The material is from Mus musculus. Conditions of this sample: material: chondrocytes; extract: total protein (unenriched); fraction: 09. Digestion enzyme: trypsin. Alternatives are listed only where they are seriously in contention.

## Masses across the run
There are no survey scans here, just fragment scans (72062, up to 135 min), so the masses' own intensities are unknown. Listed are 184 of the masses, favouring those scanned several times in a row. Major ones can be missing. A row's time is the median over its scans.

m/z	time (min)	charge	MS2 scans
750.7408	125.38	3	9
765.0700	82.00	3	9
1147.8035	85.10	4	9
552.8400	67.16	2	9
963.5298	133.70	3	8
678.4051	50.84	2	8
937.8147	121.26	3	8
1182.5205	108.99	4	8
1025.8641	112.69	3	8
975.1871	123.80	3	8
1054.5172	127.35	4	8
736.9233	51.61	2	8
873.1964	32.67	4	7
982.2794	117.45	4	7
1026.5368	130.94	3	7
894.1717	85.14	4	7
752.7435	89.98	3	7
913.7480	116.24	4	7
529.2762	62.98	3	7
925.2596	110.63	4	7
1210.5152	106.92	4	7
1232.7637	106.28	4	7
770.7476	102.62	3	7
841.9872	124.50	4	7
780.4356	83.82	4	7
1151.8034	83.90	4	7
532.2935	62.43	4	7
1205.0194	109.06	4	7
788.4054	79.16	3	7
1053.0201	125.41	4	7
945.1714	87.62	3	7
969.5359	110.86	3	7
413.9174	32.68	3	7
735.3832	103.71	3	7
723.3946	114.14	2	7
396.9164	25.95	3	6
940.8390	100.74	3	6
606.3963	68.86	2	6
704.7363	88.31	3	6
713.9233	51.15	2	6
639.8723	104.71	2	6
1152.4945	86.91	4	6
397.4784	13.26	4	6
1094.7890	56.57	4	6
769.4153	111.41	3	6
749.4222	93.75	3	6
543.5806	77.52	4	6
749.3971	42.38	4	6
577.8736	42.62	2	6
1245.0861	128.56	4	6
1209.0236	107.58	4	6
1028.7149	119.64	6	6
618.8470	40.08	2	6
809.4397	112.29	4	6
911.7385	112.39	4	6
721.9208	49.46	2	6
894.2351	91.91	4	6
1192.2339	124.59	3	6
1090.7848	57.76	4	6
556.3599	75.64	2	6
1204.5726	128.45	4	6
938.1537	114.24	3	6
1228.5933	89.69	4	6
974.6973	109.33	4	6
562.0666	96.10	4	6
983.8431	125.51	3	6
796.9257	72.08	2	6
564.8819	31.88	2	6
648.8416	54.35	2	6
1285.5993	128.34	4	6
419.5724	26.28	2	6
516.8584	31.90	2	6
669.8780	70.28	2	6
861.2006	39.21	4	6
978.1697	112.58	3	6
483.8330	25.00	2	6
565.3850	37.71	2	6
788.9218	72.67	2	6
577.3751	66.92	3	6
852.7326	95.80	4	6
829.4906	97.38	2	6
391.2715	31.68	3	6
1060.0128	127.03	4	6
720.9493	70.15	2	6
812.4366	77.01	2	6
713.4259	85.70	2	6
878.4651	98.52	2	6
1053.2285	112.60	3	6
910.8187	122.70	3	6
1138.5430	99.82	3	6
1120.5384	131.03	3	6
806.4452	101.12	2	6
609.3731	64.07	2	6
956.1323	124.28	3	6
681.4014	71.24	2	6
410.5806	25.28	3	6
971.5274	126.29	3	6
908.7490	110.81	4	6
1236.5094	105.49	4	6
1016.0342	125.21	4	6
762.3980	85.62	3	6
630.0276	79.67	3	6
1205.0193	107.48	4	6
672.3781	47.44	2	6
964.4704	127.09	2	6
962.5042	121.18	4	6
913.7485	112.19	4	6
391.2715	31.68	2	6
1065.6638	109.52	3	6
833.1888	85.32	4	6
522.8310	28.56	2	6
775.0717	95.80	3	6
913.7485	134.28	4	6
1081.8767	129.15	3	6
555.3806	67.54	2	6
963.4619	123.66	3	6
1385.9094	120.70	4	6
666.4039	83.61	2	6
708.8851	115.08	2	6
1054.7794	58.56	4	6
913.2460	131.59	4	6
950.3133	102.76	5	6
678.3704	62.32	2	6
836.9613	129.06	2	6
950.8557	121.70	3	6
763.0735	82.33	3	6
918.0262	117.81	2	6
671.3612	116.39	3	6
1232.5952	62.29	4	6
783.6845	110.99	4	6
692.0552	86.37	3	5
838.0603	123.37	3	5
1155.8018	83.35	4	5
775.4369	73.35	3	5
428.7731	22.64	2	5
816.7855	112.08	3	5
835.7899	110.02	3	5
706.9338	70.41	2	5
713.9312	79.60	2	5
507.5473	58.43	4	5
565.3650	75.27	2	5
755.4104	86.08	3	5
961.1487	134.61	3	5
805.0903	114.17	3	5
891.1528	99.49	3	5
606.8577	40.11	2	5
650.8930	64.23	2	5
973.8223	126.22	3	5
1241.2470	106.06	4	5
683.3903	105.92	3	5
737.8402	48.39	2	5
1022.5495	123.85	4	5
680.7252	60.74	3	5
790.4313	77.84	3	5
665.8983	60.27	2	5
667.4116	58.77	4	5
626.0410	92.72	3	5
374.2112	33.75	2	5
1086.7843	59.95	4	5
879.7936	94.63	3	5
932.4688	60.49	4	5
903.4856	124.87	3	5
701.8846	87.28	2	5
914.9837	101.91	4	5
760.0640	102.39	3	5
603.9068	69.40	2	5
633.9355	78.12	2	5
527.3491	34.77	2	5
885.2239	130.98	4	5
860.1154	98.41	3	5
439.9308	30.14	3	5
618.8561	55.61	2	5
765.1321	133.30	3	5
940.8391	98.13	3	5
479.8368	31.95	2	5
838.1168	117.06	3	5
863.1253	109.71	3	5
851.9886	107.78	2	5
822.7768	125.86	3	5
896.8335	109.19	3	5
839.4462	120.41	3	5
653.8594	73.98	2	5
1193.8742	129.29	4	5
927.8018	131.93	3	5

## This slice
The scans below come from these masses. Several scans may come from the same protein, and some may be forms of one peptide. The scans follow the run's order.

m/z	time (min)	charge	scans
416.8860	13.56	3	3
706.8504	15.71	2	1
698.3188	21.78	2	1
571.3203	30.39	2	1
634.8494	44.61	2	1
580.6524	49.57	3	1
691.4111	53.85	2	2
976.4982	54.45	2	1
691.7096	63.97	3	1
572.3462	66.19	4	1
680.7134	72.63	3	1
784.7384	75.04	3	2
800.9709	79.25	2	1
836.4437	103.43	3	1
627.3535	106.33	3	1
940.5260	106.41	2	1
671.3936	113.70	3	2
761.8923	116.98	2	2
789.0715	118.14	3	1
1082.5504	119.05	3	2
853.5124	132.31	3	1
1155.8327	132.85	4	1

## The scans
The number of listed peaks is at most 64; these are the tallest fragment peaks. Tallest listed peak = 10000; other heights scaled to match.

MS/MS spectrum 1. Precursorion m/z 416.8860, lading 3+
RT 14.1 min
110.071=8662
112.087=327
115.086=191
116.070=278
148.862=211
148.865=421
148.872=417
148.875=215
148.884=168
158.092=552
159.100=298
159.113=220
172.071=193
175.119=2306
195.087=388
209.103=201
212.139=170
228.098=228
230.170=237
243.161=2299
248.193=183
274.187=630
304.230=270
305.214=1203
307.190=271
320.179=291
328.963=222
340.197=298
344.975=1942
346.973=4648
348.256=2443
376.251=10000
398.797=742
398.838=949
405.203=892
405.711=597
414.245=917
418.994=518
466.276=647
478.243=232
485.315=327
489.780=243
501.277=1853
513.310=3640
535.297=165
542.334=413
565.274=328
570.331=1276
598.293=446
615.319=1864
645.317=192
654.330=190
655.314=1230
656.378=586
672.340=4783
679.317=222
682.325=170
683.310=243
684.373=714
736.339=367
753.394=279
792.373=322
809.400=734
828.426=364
Sequence: (+304.21)-AHGNSGM(+15.99)VR
Certainty: 0.99
Assigned peaks: 110.071 [imm(H)] | 112.087 [imm(R-NH3)] | 158.092 [y(1)-NH3] | 172.071 [internal GN] | 175.119 [y(1)] | 195.087 [internal HG] | 274.187 [y(2)] | 305.214 [whole tag] | 348.256 [a(1)] | 376.251 [b(1)] | 405.711 [b(6)-H2O²⁺] | 414.245 [y(4)-CH4SO] | 478.243 [y(4)] | 485.315 [a(2)] | 501.277 [y(5)-CH4SO] | 513.310 [b(2)] | 542.334 [a(3)] | 565.274 [y(5)] | 570.331 [b(3)] | 615.319 [y(6)-CH4SO] | 656.378 [a(4)] | 672.340 [y(7)-CH4SO] | 679.317 [y(6)] | 684.373 [b(4)] | 736.339 [y(7)] | 753.394 [b(5)-H2O] | 809.400 [y(8)-CH4SO] | 828.426 [b(6)]

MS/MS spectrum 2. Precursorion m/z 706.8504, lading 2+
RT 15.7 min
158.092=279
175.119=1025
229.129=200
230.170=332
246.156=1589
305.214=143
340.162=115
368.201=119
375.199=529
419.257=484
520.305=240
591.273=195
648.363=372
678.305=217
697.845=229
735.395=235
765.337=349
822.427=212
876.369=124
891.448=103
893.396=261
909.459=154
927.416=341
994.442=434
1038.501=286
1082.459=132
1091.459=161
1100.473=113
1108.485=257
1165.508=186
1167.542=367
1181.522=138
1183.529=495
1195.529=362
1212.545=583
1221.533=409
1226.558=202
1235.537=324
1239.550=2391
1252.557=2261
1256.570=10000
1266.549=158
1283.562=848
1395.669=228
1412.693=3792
Sequence: (+304.21)-NTQSSSEEAR
Certainty: 0.99
Assigned peaks: 158.092 [y(1)-NH3] | 175.119 [y(1)] | 229.129 [y(2)-NH3] | 246.156 [y(2)] | 305.214 [whole tag] | 375.199 [y(3)] | 419.257 [b(1)] | 520.305 [b(2)] | 591.273 [y(5)] | 648.363 [b(3)] | 678.305 [y(6)] | 697.845 [parent-H2O²⁺] | 735.395 [b(4)] | 765.337 [y(7)] | 822.427 [b(5)] | 876.369 [y(8)-NH3] | 891.448 [b(6)-H2O] | 893.396 [y(8)] | 909.459 [b(6)] | 994.442 [y(9)] | 1038.501 [b(7)] | 1167.542 [b(8)] | 1412.693 [parent]

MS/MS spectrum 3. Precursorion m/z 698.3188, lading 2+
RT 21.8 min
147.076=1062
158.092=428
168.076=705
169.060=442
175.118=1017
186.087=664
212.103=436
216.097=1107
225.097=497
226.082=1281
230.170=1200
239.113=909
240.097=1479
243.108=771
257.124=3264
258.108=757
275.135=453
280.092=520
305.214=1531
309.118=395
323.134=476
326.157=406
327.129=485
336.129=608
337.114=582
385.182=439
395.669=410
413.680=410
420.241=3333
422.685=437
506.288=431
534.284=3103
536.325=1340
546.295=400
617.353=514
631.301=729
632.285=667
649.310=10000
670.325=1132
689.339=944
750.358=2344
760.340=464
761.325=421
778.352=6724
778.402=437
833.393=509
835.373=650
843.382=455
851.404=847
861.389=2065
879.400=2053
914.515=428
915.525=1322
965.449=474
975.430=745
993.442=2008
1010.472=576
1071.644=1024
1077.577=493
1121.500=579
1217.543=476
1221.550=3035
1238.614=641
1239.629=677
Sequence: (+304.21)-DNDETNQQGA
Certainty: 0.99
Assigned peaks: 147.076 [y(2)] | 158.092 [internal QG-CO] | 186.087 [internal QG] | 216.097 [internal TN] | 243.108 [internal NQ] | 257.124 [y(3)-H2O] | 258.108 [y(3)-NH3] | 275.135 [y(3)] | 305.214 [whole tag] | 385.182 [y(4)-H2O] | 420.241 [b(1)] | 506.288 [a(2)] | 534.284 [b(2)] | 631.301 [b(3)-H2O] | 632.285 [b(3)-NH3] | 649.310 [b(3)] | 750.358 [a(4)] | 760.340 [b(4)-H2O] | 761.325 [b(4)-NH3] | 778.352 [b(4)] | 851.404 [a(5)] | 861.389 [b(5)-H2O] | 879.400 [b(5)] | 965.449 [a(6)] | 975.430 [b(6)-H2O] | 993.442 [b(6)] | 1121.500 [b(7)]

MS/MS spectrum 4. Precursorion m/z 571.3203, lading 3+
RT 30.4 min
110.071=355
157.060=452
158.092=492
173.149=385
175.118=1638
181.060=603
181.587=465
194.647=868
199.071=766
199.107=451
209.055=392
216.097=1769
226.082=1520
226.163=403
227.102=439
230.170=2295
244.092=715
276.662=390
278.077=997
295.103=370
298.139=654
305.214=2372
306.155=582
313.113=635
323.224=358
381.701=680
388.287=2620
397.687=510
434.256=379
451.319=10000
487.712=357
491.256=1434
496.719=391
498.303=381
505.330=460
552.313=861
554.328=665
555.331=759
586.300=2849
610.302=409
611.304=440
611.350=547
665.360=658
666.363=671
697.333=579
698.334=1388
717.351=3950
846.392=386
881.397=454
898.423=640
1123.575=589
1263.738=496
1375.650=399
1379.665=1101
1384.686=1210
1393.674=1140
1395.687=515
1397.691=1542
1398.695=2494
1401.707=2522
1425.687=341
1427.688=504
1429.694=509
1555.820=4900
Sequence: (+304.21)-EK(+304.21)EPEAASSR
Certainty: 0.90
Assigned peaks: 158.092 [y(1)-NH3] | 175.118 [y(1)] | 305.214 [whole tag] | 434.256 [b(1)] | 491.256 [y(5)] | 498.303 [b(3)²⁺] | 611.350 [b(5)²⁺] | 717.351 [y(7)] | 846.392 [y(8)]

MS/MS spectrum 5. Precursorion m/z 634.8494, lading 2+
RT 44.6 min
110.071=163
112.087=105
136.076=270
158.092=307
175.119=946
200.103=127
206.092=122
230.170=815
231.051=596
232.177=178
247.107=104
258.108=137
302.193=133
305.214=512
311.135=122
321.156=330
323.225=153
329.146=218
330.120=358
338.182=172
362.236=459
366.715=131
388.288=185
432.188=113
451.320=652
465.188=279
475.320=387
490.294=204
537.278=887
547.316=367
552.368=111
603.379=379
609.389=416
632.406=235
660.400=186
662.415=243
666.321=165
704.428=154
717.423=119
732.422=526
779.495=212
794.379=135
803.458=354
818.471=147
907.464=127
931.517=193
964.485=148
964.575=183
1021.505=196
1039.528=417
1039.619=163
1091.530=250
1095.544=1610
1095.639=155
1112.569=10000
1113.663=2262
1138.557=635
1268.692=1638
Sequence: (+304.21)-GLQEAQYR
Certainty: 0.99
Assigned peaks: 112.087 [imm(R-NH3)] | 136.076 [imm(Y)] | 158.092 [y(1)-NH3] | 175.119 [y(1)] | 305.214 [whole tag] | 321.156 [y(2)-NH3] | 338.182 [y(2)] | 362.236 [b(1)] | 475.320 [b(2)] | 537.278 [y(4)] | 603.379 [b(3)] | 666.321 [y(5)] | 704.428 [a(4)] | 732.422 [b(4)] | 794.379 [y(6)] | 803.458 [b(5)] | 907.464 [y(7)] | 931.517 [b(6)] | 1268.692 [parent]

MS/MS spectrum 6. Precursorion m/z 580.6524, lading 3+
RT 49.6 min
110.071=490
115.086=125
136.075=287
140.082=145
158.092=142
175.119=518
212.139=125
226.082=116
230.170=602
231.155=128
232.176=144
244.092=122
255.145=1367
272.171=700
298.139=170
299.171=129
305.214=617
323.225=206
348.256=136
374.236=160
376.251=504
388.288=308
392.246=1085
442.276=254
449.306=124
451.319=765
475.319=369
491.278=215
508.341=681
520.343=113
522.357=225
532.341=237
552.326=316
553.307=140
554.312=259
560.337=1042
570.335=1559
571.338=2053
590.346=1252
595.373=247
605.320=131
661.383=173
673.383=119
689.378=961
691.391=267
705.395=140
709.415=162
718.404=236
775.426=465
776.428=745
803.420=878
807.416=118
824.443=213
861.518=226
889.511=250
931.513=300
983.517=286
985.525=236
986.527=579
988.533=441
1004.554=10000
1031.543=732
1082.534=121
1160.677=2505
Sequence: (+304.21)-SPAENIDNSGK(+304.21)
Certainty: 0.99
Assigned peaks: 305.214 [whole tag] | 392.246 [b(1)] | 451.319 [y(1)] | 508.341 [y(2)] | 532.341 [a(3)] | 560.337 [b(3)] | 595.373 [y(3)] | 661.383 [a(4)] | 689.378 [b(4)] | 709.415 [y(4)] | 803.420 [b(5)] | 807.416 [y(5)-NH3] | 824.443 [y(5)]
Looks chimeric with: (+304.21)-AVDQGLPR (2+, m/z 580.34): 175.119 [y(1)] | 272.171 [y(2)] | 442.276 [y(4)] | 475.319 [b(2)] | 570.335 [y(5)] | 590.346 [b(3)] | 718.404 [b(4)] | 775.426 [b(5)]

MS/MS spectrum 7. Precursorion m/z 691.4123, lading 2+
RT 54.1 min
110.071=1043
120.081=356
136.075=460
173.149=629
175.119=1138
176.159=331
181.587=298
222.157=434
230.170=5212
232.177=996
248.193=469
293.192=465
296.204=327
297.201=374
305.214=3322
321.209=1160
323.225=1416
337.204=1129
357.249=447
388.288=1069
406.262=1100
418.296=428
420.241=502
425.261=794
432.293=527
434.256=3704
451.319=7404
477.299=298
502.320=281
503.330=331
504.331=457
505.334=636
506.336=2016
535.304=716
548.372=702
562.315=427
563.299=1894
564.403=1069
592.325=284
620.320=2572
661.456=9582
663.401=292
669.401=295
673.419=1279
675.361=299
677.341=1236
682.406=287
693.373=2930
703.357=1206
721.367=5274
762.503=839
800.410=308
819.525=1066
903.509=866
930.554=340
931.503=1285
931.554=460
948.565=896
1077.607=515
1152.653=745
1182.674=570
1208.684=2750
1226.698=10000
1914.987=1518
Sequence: (+304.21)-EEGTPLK(+304.21)
Certainty: 0.99
Assigned peaks: 305.214 [whole tag] | 406.262 [a(1)] | 434.256 [b(1)] | 451.319 [y(1)] | 535.304 [a(2)] | 563.299 [b(2)] | 564.403 [y(2)] | 592.325 [a(3)] | 620.320 [b(3)] | 661.456 [y(3)] | 682.406 [parent-H2O²⁺] | 693.373 [a(4)] | 703.357 [b(4)-H2O] | 721.367 [b(4)] | 762.503 [y(4)] | 800.410 [b(5)-H2O] | 819.525 [y(5)] | 903.509 [a(6)] | 930.554 [y(6)-H2O] | 931.503 [b(6)] | 948.565 [y(6)]

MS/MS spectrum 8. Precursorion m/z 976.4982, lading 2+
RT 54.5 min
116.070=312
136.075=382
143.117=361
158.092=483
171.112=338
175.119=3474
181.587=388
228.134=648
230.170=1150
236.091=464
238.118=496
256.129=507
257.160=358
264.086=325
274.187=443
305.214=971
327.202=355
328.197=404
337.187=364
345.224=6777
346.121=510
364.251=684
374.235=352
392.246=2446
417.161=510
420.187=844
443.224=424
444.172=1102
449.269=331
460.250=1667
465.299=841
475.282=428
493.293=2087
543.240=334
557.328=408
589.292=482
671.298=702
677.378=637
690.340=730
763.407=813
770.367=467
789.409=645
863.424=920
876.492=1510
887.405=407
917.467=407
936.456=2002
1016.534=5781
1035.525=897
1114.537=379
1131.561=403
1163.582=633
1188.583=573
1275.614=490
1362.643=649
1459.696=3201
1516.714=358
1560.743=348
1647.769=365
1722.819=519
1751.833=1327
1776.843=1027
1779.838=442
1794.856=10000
Sequence: (+304.21)-STPSSGDVQVTEDAVR
Certainty: 0.99
Assigned peaks: 143.117 [internal AV-CO] | 158.092 [y(1)-NH3] | 171.112 [internal AV] | 175.119 [y(1)] | 228.134 [internal VQ] | 257.160 [y(2)-NH3] | 274.187 [y(2)] | 305.214 [whole tag] | 327.202 [internal VQV] | 328.197 [y(3)-NH3] | 345.224 [y(3)] | 346.121 [internal TED] | 364.251 [a(1)] | 392.246 [b(1)] | 417.161 [internal TEDA] | 443.224 [y(4)-NH3] | 444.172 [internal PSSGD] | 460.250 [y(4)] | 465.299 [a(2)] | 475.282 [b(2)-H2O] | 493.293 [b(2)] | 543.240 [internal PSSGDV] | 589.292 [y(5)] | 677.378 [b(4)] | 690.340 [y(6)] | 789.409 [y(7)] | 917.467 [y(8)] | 936.456 [b(7)] | 1016.534 [y(9)] | 1035.525 [b(8)] | 1114.537 [y(10)-NH3] | 1131.561 [y(10)] | 1163.582 [b(9)] | 1188.583 [y(11)] | 1275.614 [y(12)] | 1362.643 [y(13)] | 1459.696 [y(14)] | 1560.743 [y(15)]

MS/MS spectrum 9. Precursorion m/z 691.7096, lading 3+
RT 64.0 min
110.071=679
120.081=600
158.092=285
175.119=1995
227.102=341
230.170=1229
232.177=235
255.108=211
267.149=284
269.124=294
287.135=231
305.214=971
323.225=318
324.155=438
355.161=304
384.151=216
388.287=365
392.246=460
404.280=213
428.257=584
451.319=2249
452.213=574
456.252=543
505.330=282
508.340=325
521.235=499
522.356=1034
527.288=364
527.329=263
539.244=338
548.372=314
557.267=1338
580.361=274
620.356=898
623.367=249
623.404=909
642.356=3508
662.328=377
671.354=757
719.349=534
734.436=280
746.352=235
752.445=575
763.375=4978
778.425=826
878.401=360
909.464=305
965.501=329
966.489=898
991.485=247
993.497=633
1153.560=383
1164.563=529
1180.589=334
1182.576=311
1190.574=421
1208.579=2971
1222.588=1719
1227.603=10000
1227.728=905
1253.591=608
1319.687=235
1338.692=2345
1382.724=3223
Sequence: DREVGIPPEQSLETAK(+304.21)
Certainty: 0.90
Assigned peaks: 255.108 [b(2)-NH3] | 305.214 [whole tag] | 324.155 [internal PPE] | 355.161 [internal PEQ] | 384.151 [b(3)-NH3] | 451.319 [y(1)] | 452.213 [internal PPEQ] | 505.330 [y(2)-NH3] | 522.356 [y(2)] | 539.244 [internal PPEQS] | 557.267 [b(5)] | 623.404 [y(3)] | 734.436 [y(4)-H2O] | 752.445 [y(4)] | 965.501 [a(9)] | 993.497 [b(9)] | 1180.589 [a(11)] | 1190.574 [b(11)-H2O] | 1208.579 [b(11)]

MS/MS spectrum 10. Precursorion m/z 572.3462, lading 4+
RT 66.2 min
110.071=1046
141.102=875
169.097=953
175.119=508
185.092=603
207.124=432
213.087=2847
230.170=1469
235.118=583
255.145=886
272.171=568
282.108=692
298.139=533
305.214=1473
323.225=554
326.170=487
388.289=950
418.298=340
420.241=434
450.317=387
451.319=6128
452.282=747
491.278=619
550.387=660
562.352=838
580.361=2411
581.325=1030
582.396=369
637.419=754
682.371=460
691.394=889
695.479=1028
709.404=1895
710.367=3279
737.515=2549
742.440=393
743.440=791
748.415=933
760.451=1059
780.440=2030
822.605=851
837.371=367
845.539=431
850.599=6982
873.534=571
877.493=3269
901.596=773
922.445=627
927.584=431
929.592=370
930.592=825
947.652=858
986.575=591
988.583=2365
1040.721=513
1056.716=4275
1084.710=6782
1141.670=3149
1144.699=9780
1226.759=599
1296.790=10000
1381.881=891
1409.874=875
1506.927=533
Sequence: (+304.21)-K(+304.21)LPHPDLPAEEK(+304.21)
Certainty: 0.99
Assigned peaks: 110.071 [imm(H)] | 141.102 [internal PA-CO] | 169.097 [internal PA] | 185.092 [internal PD-CO] | 207.124 [internal PH-CO] | 213.087 [internal PD] | 235.118 [internal PH] | 298.139 [internal PAE] | 305.214 [whole tag] | 326.170 [internal PDL] | 451.319 [y(1)] | 562.352 [y(2)-H2O] | 580.361 [y(2)] | 691.394 [y(3)-H2O] | 709.404 [y(3)] | 737.515 [b(1)] | 780.440 [y(4)] | 822.605 [a(2)] | 850.599 [b(2)] | 877.493 [y(5)] | 947.652 [b(3)] | 1056.716 [a(4)] | 1084.710 [b(4)] | 1296.790 [b(6)] | 1381.881 [a(7)] | 1409.874 [b(7)] | 1506.927 [b(8)]

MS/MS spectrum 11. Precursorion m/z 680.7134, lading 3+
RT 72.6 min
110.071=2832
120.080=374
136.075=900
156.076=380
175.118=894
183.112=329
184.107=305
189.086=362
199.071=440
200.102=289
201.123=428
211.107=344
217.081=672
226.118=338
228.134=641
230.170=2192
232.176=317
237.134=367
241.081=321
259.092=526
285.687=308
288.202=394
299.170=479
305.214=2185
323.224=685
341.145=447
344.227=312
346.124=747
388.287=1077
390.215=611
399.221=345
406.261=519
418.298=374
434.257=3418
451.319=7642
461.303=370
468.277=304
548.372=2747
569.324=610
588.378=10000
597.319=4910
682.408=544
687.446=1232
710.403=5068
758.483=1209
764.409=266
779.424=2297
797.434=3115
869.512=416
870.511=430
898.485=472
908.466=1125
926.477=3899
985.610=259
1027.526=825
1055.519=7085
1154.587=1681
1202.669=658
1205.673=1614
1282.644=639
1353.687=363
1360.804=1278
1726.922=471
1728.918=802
Sequence: (+304.21)-EYLSEEVQAVHK(+304.21)
Certainty: 0.99
Assigned peaks: 110.071 [imm(H)] | 136.075 [imm(Y)] | 183.112 [internal LS-H2O] | 189.086 [internal SE-CO] | 199.071 [internal SE-H2O] | 200.102 [internal QA] | 201.123 [internal LS] | 217.081 [internal SE] | 228.134 [internal VQ] | 237.134 [internal VH] | 241.081 [internal EE-H2O] | 259.092 [internal EE] | 299.170 [internal VQA] | 305.214 [whole tag] | 344.227 [y(3)²⁺] | 346.124 [internal SEE] | 406.261 [a(1)] | 434.257 [b(1)] | 451.319 [y(1)] | 569.324 [a(2)] | 588.378 [y(2)] | 597.319 [b(2)] | 682.408 [a(3)] | 687.446 [y(3)] | 710.403 [b(3)] | 758.483 [y(4)] | 779.424 [b(4)-H2O] | 797.434 [b(4)] | 869.512 [y(5)-NH3] | 870.511 [y(5)-NH3 isotope] | 898.485 [a(5)] | 908.466 [b(5)-H2O] | 926.477 [b(5)] | 985.610 [y(6)] | 1027.526 [a(6)] | 1055.519 [b(6)] | 1154.587 [b(7)] | 1282.644 [b(8)] | 1353.687 [b(9)]

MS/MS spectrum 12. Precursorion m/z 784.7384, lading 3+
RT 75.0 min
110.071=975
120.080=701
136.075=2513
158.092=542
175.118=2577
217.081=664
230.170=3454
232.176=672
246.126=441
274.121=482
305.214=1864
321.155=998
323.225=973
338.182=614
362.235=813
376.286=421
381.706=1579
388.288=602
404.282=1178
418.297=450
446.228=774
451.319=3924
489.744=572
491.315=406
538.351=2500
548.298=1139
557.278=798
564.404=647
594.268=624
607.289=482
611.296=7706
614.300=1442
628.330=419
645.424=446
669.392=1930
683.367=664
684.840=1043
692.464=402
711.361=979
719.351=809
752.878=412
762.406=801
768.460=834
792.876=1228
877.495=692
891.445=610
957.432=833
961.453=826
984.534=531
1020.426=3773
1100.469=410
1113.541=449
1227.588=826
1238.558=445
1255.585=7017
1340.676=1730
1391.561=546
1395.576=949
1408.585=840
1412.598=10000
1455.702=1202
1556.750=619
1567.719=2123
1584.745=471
Sequence: (+304.21)-GREDESYNISEVMSK(+304.21)
Certainty: 0.99
Assigned peaks: 136.075 [imm(Y)] | 305.214 [whole tag] | 362.235 [b(1)] | 381.706 [b(4)²⁺] | 446.228 [b(5)²⁺] | 451.319 [y(1)] | 489.744 [b(6)²⁺] | 538.351 [y(2)] | 669.392 [y(3)] | 684.840 [b(9)²⁺] | 719.351 [b(10)-H2O²⁺] | 762.406 [b(4)] | 768.460 [y(4)] | 792.876 [b(11)²⁺] | 891.445 [b(5)] | 961.453 [b(6)-NH3] | 984.534 [y(6)] | 1227.588 [a(8)] | 1238.558 [b(8)-NH3] | 1255.585 [b(8)] | 1455.702 [b(10)] | 1556.750 [a(11)] | 1567.719 [b(11)-NH3] | 1584.745 [b(11)]
Looks chimeric with: (+304.21)-GADYMDC(+57.02)LYR (2+, m/z 784.36): 175.118 [y(1)] | 338.182 [y(2)] | 548.298 [b(3)] | 611.296 [y(4)] | 711.361 [b(4)] | 957.432 [b(6)] | 1020.426 [y(7)]

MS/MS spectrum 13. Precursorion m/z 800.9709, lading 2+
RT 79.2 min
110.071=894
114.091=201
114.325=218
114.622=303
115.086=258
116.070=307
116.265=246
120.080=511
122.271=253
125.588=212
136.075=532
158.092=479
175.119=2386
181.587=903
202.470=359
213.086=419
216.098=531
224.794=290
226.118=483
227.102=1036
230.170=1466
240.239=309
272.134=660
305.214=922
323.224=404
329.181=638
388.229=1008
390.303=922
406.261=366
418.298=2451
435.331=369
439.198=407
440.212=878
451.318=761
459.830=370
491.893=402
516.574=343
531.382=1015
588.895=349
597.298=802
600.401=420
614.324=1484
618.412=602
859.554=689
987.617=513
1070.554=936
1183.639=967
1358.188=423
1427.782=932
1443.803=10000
Sequence: (+304.21)-LISQIQPEVNR
Certainty: 0.99
Assigned peaks: 158.092 [y(1)-NH3] | 175.119 [y(1)] | 272.134 [y(2)-NH3] | 305.214 [whole tag] | 329.181 [internal ISQ] | 388.229 [y(3)] | 390.303 [a(1)] | 418.298 [b(1)] | 440.212 [internal PEVN] | 531.382 [b(2)] | 597.298 [y(5)-NH3] | 600.401 [b(3)-H2O] | 614.324 [y(5)] | 618.412 [b(3)] | 859.554 [b(5)] | 987.617 [b(6)] | 1070.554 [y(9)] | 1183.639 [y(10)]

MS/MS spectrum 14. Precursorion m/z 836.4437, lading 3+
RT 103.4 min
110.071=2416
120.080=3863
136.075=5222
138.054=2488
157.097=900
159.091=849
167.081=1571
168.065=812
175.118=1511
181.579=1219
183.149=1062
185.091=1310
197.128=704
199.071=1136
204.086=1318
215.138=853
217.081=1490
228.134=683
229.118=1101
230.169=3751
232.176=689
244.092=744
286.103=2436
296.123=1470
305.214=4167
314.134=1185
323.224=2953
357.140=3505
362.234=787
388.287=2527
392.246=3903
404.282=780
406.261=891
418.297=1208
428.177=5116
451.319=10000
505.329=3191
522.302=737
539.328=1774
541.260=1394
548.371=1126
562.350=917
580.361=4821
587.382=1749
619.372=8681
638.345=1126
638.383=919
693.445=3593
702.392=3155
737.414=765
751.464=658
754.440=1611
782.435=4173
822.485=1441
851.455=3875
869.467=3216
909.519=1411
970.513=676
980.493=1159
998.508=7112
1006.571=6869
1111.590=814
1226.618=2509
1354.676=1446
Sequence: (+304.21)-SINYSELDQFPSELEK(+304.21)
Certainty: 0.99
Assigned peaks: 120.080 [imm(F)] | 136.075 [imm(Y)] | 157.097 [internal PS-CO] | 167.081 [internal PS-H2O] | 185.091 [internal PS] | 199.071 [internal SE-H2O] | 217.081 [internal SE] | 228.134 [internal IN] | 229.118 [internal LD] | 244.092 [internal DQ] | 296.123 [internal PSE-H2O] | 305.214 [whole tag] | 314.134 [internal PSE] | 392.246 [b(1)] | 451.319 [y(1)] | 505.329 [b(2)] | 562.350 [y(2)-H2O] | 580.361 [y(2)] | 619.372 [b(3)] | 693.445 [y(3)] | 754.440 [a(4)] | 782.435 [b(4)] | 822.485 [y(4)] | 851.455 [b(5)-H2O] | 869.467 [b(5)] | 909.519 [y(5)] | 970.513 [a(6)] | 980.493 [b(6)-H2O] | 998.508 [b(6)] | 1006.571 [y(6)] | 1111.590 [b(7)] | 1226.618 [b(8)] | 1354.676 [b(9)]

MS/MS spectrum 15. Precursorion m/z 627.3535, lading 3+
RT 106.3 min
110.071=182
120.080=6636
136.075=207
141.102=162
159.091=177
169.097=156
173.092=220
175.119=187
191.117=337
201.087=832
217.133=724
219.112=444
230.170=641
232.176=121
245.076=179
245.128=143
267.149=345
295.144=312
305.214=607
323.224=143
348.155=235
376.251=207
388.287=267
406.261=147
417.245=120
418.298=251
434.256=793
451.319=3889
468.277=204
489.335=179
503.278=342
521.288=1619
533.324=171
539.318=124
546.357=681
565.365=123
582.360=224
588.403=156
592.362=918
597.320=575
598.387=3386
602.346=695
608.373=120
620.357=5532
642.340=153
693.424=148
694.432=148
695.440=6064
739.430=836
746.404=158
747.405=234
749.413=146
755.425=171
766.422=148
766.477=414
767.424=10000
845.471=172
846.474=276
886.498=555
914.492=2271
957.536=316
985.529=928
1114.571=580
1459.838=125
Sequence: (+304.21)-ESVFFAEAPFK(+304.21)
Certainty: 0.99
Assigned peaks: 120.080 [imm(F)] | 141.102 [internal AP-CO] | 169.097 [internal AP] | 173.092 [internal AE-CO] | 191.117 [internal FA-CO] | 201.087 [internal AE] | 217.133 [internal PF-CO] | 219.112 [internal FA] | 245.128 [internal PF] | 267.149 [internal FF-CO] | 295.144 [internal FF] | 305.214 [whole tag] | 348.155 [internal FAE] | 406.261 [a(1)] | 434.256 [b(1)] | 451.319 [y(1)] | 503.278 [b(2)-H2O] | 521.288 [b(2)] | 592.362 [a(3)] | 598.387 [y(2)] | 602.346 [b(3)-H2O] | 620.357 [b(3)] | 695.440 [y(3)] | 739.430 [a(4)] | 749.413 [b(4)-H2O] | 766.477 [y(4)] | 767.424 [b(4)] | 886.498 [a(5)] | 914.492 [b(5)] | 957.536 [a(6)] | 985.529 [b(6)] | 1114.571 [b(7)]

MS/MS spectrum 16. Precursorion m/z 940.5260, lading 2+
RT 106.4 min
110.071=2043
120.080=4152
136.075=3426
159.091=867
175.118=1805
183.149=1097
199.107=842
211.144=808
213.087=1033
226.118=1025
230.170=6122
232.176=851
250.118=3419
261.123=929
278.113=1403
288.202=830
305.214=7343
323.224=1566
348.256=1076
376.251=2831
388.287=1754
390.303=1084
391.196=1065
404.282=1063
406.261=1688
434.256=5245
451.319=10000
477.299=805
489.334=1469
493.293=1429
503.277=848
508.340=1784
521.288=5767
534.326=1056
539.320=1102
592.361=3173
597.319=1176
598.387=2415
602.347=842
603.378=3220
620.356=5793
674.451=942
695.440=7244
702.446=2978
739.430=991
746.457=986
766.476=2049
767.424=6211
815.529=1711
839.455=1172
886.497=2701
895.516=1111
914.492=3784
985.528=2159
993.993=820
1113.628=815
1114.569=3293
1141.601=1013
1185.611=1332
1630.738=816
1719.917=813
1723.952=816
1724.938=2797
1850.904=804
Same neutral mass as scan 15, at another charge and at about the same time. Recurring here: scan 15's b(4), b(5), b(6), b(7), y(1), y(2), y(3) and y(4).
Sequence: (+304.21)-ESVFFAEAPFK(+304.21)
Certainty: 0.99
Assigned peaks: 120.080 [imm(F)] | 305.214 [whole tag] | 406.261 [a(1)] | 434.256 [b(1)] | 451.319 [y(1)] | 493.293 [a(2)] | 503.277 [b(2)-H2O] | 521.288 [b(2)] | 592.361 [a(3)] | 598.387 [y(2)] | 602.347 [b(3)-H2O] | 620.356 [b(3)] | 695.440 [y(3)] | 739.430 [a(4)] | 766.476 [y(4)] | 767.424 [b(4)] | 886.497 [a(5)] | 895.516 [y(5)] | 914.492 [b(5)] | 985.528 [b(6)] | 1113.628 [y(7)] | 1114.569 [b(7)] | 1185.611 [b(8)]

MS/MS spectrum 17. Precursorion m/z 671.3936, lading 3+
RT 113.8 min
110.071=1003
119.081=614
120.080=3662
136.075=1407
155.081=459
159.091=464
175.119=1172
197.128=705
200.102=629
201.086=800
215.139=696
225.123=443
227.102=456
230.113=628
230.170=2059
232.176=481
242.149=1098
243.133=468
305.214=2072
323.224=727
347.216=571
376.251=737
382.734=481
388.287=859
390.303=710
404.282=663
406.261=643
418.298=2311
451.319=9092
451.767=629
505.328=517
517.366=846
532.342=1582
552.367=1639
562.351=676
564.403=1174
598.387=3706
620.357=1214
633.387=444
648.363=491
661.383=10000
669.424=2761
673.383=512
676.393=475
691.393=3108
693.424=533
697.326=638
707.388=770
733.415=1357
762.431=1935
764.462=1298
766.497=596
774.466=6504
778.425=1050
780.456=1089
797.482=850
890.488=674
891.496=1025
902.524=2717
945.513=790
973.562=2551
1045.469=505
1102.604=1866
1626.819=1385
Sequence: (+304.21)-INELQAELQAFK(+304.21)
Certainty: 0.99
Assigned peaks: 120.080 [imm(F)] | 200.102 [internal QA] | 201.086 [internal AE] | 215.139 [internal EL-CO] | 225.123 [internal EL-H2O] | 242.149 [internal LQ] | 243.133 [internal EL] | 305.214 [whole tag] | 390.303 [a(1)] | 418.298 [b(1)] | 451.319 [y(1)] | 532.342 [b(2)] | 598.387 [y(2)] | 633.387 [a(3)] | 661.383 [b(3)] | 669.424 [y(3)] | 676.393 [y(9)²⁺] | 774.466 [b(4)] | 780.456 [y(4)-NH3] | 797.482 [y(4)] | 902.524 [b(5)] | 973.562 [b(6)] | 1102.604 [b(7)]

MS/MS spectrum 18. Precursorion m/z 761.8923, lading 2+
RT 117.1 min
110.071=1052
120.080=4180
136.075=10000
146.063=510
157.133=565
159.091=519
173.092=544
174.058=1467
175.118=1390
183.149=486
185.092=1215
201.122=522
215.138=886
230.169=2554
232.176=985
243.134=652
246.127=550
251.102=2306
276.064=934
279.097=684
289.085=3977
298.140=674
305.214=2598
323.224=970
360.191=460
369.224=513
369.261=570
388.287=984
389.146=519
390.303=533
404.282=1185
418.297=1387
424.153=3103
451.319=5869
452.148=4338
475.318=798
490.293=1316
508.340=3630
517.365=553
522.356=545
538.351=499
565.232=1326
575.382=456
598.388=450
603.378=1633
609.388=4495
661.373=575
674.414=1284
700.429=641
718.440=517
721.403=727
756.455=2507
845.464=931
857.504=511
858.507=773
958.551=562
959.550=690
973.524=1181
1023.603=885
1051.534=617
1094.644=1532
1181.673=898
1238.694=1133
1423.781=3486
Sequence: (+42.01)-MDYLTTFTGK(+304.21)
Certainty: 0.99
Assigned peaks: 120.080 [imm(F)] | 136.075 [imm(Y)] | 146.063 [a(1)] | 174.058 [b(1)] | 215.138 [internal LT] | 251.102 [internal DY-CO] | 279.097 [internal DY] | 289.085 [b(2)] | 305.214 [whole tag] | 424.153 [a(3)] | 451.319 [y(1)] | 452.148 [b(3)] | 508.340 [y(2)] | 565.232 [b(4)] | 609.388 [y(3)] | 756.455 [y(4)] | 857.504 [y(5)] | 958.551 [y(6)]

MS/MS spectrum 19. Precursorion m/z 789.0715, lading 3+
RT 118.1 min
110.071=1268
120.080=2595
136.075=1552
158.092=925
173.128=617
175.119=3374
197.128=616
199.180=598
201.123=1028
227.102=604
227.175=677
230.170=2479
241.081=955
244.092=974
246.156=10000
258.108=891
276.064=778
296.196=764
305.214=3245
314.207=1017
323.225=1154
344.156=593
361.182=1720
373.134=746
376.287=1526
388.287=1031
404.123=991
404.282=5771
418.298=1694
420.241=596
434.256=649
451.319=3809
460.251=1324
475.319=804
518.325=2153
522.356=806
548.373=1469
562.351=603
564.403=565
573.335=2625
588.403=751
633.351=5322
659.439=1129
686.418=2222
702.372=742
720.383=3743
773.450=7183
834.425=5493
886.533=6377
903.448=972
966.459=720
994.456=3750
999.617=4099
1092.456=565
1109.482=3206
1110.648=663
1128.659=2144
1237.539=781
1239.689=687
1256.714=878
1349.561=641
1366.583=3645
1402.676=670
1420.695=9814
Sequence: (+304.21)-VNDSNC(+57.02)DQELLSLLVDAR
Certainty: 0.99
Assigned peaks: 158.092 [y(1)-NH3] | 173.128 [internal LS-CO] | 175.119 [y(1)] | 199.180 [internal LL-CO] | 201.123 [internal LS] | 227.175 [internal LL] | 244.092 [internal DQ] | 246.156 [y(2)] | 258.108 [internal QE] | 276.064 [internal C(+57.02)D] | 296.196 [internal LLS-H2O] | 305.214 [whole tag] | 314.207 [internal LLS] | 344.156 [y(3)-NH3] | 361.182 [y(3)] | 373.134 [internal DQE] | 376.287 [a(1)] | 404.123 [internal C(+57.02)DQ] | 404.282 [b(1)] | 460.251 [y(4)] | 518.325 [b(2)] | 573.335 [y(5)] | 633.351 [b(3)] | 686.418 [y(6)] | 702.372 [b(4)-H2O] | 720.383 [b(4)] | 773.450 [y(7)] | 834.425 [b(5)] | 886.533 [y(8)] | 966.459 [a(6)] | 994.456 [b(6)] | 999.617 [y(9)] | 1092.456 [b(7)-NH3] | 1109.482 [b(7)] | 1110.648 [y(10)-H2O] | 1128.659 [y(10)] | 1237.539 [b(8)] | 1239.689 [y(11)-NH3] | 1256.714 [y(11)] | 1349.561 [b(9)-NH3] | 1366.583 [b(9)]

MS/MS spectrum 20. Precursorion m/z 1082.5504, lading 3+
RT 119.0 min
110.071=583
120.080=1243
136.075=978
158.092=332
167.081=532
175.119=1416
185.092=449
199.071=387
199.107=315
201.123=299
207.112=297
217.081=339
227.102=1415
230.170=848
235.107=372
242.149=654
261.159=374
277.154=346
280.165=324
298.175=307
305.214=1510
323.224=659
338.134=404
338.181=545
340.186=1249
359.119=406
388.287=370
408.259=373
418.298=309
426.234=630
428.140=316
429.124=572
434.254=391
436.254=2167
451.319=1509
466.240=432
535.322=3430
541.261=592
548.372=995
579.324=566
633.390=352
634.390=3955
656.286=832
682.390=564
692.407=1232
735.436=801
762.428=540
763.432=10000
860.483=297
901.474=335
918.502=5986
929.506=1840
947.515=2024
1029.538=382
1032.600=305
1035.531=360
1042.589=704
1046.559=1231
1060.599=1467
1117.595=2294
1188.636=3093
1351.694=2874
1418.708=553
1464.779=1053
Sequence: (+304.21)-MVVEPSLQDDSEFLYAAQPELLQYR
Certainty: 0.99
Assigned peaks: 120.080 [imm(F)] | 136.075 [imm(Y)] | 158.092 [y(1)-NH3] | 167.081 [internal PS-H2O] | 175.119 [y(1)] | 185.092 [internal PS] | 199.071 [internal SE-H2O] | 199.107 [internal EP-CO] | 201.123 [internal SL] | 207.112 [internal YA-CO] | 217.081 [internal SE] | 227.102 [internal EP] | 235.107 [internal YA] | 242.149 [internal LQ] | 261.159 [internal FL] | 277.154 [internal LY] | 280.165 [internal PSL-H2O] | 298.175 [internal PSL] | 305.214 [whole tag] | 338.181 [y(2)] | 340.186 [internal PEL] | 359.119 [internal QDD] | 408.259 [a(1)] | 426.234 [internal PSLQ] | 436.254 [b(1)] | 466.240 [y(3)] | 535.322 [b(2)] | 541.261 [internal PSLQD] | 579.324 [y(4)] | 634.390 [b(3)] | 656.286 [internal PSLQDD] | 692.407 [y(5)] | 735.436 [a(4)] | 763.432 [b(4)] | 860.483 [b(5)] | 901.474 [y(7)-NH3] | 918.502 [y(7)] | 929.506 [b(6)-H2O] | 947.515 [b(6)] | 1029.538 [y(8)-NH3] | 1032.600 [a(7)] | 1042.589 [b(7)-H2O] | 1046.559 [y(8)] | 1060.599 [b(7)] | 1117.595 [y(9)] | 1188.636 [y(10)] | 1351.694 [y(11)] | 1418.708 [b(10)] | 1464.779 [y(12)]

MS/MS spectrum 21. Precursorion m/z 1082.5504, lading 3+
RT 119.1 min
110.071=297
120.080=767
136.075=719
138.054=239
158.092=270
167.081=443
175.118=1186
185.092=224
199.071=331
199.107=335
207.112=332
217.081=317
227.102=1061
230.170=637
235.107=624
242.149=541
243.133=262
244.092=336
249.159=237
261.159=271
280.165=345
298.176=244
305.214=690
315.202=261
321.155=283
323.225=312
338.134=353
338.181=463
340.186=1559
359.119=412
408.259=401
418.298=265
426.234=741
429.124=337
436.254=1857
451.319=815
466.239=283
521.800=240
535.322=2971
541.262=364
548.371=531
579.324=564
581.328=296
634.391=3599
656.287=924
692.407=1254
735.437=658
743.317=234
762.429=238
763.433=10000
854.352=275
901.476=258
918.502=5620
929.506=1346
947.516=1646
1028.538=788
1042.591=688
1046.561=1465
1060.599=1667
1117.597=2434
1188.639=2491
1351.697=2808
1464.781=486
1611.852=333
The same precursor as scan 20 and at about the same time. The peaks in common include that scan's y(3), y(4), y(5), y(7), y(8), y(9), y(11) and y(12).
Sequence: (+304.21)-MVVEPSLQDDSEFLYAAQPELLQYR
Certainty: 0.99
Assigned peaks: 120.080 [imm(F)] | 136.075 [imm(Y)] | 158.092 [y(1)-NH3] | 167.081 [internal PS-H2O] | 175.118 [y(1)] | 185.092 [internal PS] | 199.071 [internal SE-H2O] | 199.107 [internal EP-CO] | 207.112 [internal YA-CO] | 217.081 [internal SE] | 227.102 [internal EP] | 235.107 [internal YA] | 242.149 [internal LQ] | 243.133 [internal EL] | 244.092 [internal QD] | 261.159 [internal FL] | 280.165 [internal PSL-H2O] | 298.176 [internal PSL] | 305.214 [whole tag] | 321.155 [y(2)-NH3] | 338.181 [y(2)] | 340.186 [internal PEL] | 359.119 [internal QDD] | 408.259 [a(1)] | 426.234 [internal PSLQ] | 436.254 [b(1)] | 466.239 [y(3)] | 535.322 [b(2)] | 541.262 [internal PSLQD] | 579.324 [y(4)] | 581.328 [internal PELLQ] | 634.391 [b(3)] | 656.287 [internal PSLQDD] | 692.407 [y(5)] | 735.437 [a(4)] | 763.433 [b(4)] | 901.476 [y(7)-NH3] | 918.502 [y(7)] | 929.506 [b(6)-H2O] | 947.516 [b(6)] | 1042.591 [b(7)-H2O] | 1046.561 [y(8)] | 1060.599 [b(7)] | 1117.597 [y(9)] | 1351.697 [y(11)] | 1464.781 [y(12)] | 1611.852 [y(13)]

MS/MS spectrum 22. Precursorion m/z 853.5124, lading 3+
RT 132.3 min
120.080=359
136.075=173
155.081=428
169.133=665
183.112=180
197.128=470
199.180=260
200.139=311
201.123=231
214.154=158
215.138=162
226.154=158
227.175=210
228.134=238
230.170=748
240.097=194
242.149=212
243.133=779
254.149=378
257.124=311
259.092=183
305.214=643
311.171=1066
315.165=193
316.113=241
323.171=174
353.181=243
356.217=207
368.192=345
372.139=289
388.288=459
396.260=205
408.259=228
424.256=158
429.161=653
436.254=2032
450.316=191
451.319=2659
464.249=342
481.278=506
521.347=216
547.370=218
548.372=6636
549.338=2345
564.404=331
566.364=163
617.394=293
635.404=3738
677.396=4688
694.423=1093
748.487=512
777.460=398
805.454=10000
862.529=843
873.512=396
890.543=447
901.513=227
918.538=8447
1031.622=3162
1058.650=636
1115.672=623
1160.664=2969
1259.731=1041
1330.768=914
Sequence: (+304.21)-MIQQLLEVAIGPVNISPK(+304.21)
Certainty: 0.99
Assigned peaks: 155.081 [internal GP] | 169.133 [internal PV-CO] | 183.112 [internal IS-H2O] | 197.128 [internal PV] | 199.180 [internal LL-CO] | 200.139 [internal NI-CO] | 201.123 [internal IS] | 214.154 [internal IQ-CO] | 215.138 [internal LE-CO] | 227.175 [internal LL] | 228.134 [internal NI] | 242.149 [internal IQ] | 243.133 [internal LE] | 254.149 [internal GPV] | 257.124 [internal QQ] | 305.214 [whole tag] | 311.171 [internal PVN] | 315.165 [internal NIS] | 356.217 [internal LLE] | 368.192 [internal GPVN] | 408.259 [a(1)] | 424.256 [internal PVNI] | 436.254 [b(1)] | 451.319 [y(1)] | 521.347 [a(2)] | 548.372 [y(2)] | 549.338 [b(2)] | 617.394 [y(3)-H2O] | 635.404 [y(3)] | 677.396 [b(3)] | 748.487 [y(4)] | 777.460 [a(4)] | 805.454 [b(4)] | 862.529 [y(5)] | 890.543 [a(5)] | 901.513 [b(5)-NH3] | 918.538 [b(5)] | 1031.622 [b(6)] | 1058.650 [y(7)] | 1115.672 [y(8)] | 1160.664 [b(7)] | 1259.731 [b(8)] | 1330.768 [b(9)]

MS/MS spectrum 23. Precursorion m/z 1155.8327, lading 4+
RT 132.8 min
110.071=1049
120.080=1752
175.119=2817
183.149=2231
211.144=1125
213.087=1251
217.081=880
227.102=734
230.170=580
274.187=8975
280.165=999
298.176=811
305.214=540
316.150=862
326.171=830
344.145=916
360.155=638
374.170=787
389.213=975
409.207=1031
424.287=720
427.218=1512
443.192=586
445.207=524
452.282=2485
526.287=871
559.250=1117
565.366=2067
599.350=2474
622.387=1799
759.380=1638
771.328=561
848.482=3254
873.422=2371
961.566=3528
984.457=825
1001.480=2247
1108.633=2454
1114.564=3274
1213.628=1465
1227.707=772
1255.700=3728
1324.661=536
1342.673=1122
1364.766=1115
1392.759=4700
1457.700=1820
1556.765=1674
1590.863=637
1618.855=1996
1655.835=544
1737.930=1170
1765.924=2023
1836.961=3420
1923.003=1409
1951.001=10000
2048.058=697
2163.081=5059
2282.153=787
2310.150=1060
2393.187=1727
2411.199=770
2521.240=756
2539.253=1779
Sequence: (+304.21)-FLGPEIFFHPEFANPDFTQPISEVVDEVIQNC(+57.02)PIDVR
Certainty: 0.99
Assigned peaks: 110.071 [imm(H)] | 120.080 [imm(F)] | 175.119 [y(1)] | 183.149 [internal PI-CO] | 211.144 [internal PI] | 213.087 [internal PD] | 217.081 [internal SE] | 227.102 [internal PE] | 274.187 [y(2)] | 280.165 [internal PIS-H2O] | 298.176 [internal PIS] | 305.214 [whole tag] | 316.150 [internal SEV] | 326.171 [internal PID] | 344.145 [internal VDE] | 360.155 [internal PDF] | 374.170 [internal PEF] | 389.213 [y(3)] | 424.287 [a(1)] | 427.218 [internal PISE] | 445.207 [internal PEFA] | 452.282 [b(1)] | 526.287 [internal PISEV] | 559.250 [internal PEFAN] | 565.366 [b(2)] | 599.350 [y(5)] | 622.387 [b(3)] | 759.380 [y(6)] | 848.482 [b(5)] | 873.422 [y(7)] | 961.566 [b(6)] | 984.457 [y(8)-NH3] | 1001.480 [y(8)] | 1108.633 [b(7)] | 1114.564 [y(9)] | 1213.628 [y(10)] | 1227.707 [a(8)] | 1255.700 [b(8)] | 1324.661 [y(11)-H2O] | 1342.673 [y(11)] | 1364.766 [a(9)] | 1392.759 [b(9)] | 1457.700 [y(12)] | 1556.765 [y(13)] | 1590.863 [a(11)] | 1618.855 [b(11)] | 1655.835 [y(14)] | 1737.930 [a(12)] | 1765.924 [b(12)] | 1836.961 [b(13)] | 1923.003 [a(14)] | 1951.001 [b(14)] | 2048.058 [b(15)] | 2163.081 [b(16)] | 2282.153 [a(17)] | 2310.150 [b(17)] | 2393.187 [b(18)-H2O] | 2411.199 [b(18)] | 2521.240 [b(19)-H2O] | 2539.253 [b(19)]

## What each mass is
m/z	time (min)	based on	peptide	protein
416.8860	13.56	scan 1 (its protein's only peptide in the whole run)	(+304.21)-AHGNSGM(+15.99)VR	Rpl35a (rests on one peptide)
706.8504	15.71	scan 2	(+304.21)-NTQSSSEEAR	Nbas
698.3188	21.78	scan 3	(+304.21)-DNDETNQQGA	Usp39
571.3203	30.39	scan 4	(+304.21)-EK(+304.21)EPEAASSR	Usp39
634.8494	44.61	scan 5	(+304.21)-GLQEAQYR	Ddx10
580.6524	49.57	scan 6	(+304.21)-SPAENIDNSGK(+304.21)	Rai14
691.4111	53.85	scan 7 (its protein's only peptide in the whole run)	(+304.21)-EEGTPLK(+304.21)	Phc2 (rests on one peptide)
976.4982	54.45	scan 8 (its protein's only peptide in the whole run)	(+304.21)-STPSSGDVQVTEDAVR	Gtf2f1 (rests on one peptide)
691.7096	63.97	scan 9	DREVGIPPEQSLETAK(+304.21)	Actr3
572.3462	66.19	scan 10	(+304.21)-K(+304.21)LPHPDLPAEEK(+304.21)	Usp39
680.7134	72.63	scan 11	(+304.21)-EYLSEEVQAVHK(+304.21)	Usp39
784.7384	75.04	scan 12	(+304.21)-GREDESYNISEVMSK(+304.21)	Hells
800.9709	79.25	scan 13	(+304.21)-LISQIQPEVNR	Hells
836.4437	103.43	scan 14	(+304.21)-SINYSELDQFPSELEK(+304.21)	Hells
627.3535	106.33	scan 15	(+304.21)-ESVFFAEAPFK(+304.21)	Rai14
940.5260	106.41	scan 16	(+304.21)-ESVFFAEAPFK(+304.21)	Rai14
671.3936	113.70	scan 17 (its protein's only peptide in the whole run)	(+304.21)-INELQAELQAFK(+304.21)	Diaph3 (rests on one peptide)
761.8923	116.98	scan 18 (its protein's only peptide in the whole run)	(+42.01)-MDYLTTFTGK(+304.21)	Oxr1 (rests on one peptide)
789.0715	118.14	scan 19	(+304.21)-VNDSNC(+57.02)DQELLSLLVDAR	Nbas
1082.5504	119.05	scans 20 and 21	(+304.21)-MVVEPSLQDDSEFLYAAQPELLQYR	Nbas
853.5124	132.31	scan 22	(+304.21)-MIQQLLEVAIGPVNISPK(+304.21)	Nbas
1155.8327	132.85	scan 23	(+304.21)-FLGPEIFFHPEFANPDFTQPISEVVDEVIQNC(+57.02)PIDVR	Actr3

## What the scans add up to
- Scans 2, 19, 20, 21 and 22: 4 peptides of Neuroblastoma amplified sequence (Nbas, E9Q411). These scans cover residues 808-832, 1063-1072, 2002-2019 and 2266-2283 of its 2356 residues.
- Scans 3, 4, 10 and 11: 4 peptides of Ubiquitin carboxyl-terminal hydrolase 39 (Usp39, Q3TIX9). These scans cover residues 35-44, 358-369, 481-492 and 555-564 of its 564 residues.
- Scans 6, 15 and 16: 2 peptides of Ankycorbin (Rai14, Q9EP71). These scans cover residues 110-120 and 303-313 of its 979 residues.
- Scans 9 and 23: 2 peptides of Actin-related protein 3 (Actr3, Q99JY9). These scans cover residues 210-225 and 276-312 of its 418 residues.
- Scans 12, 13 and 14: 3 peptides of Lymphocyte-specific helicase (Hells, Q60848). These scans cover residues 114-128 and 498-524 of its 821 residues.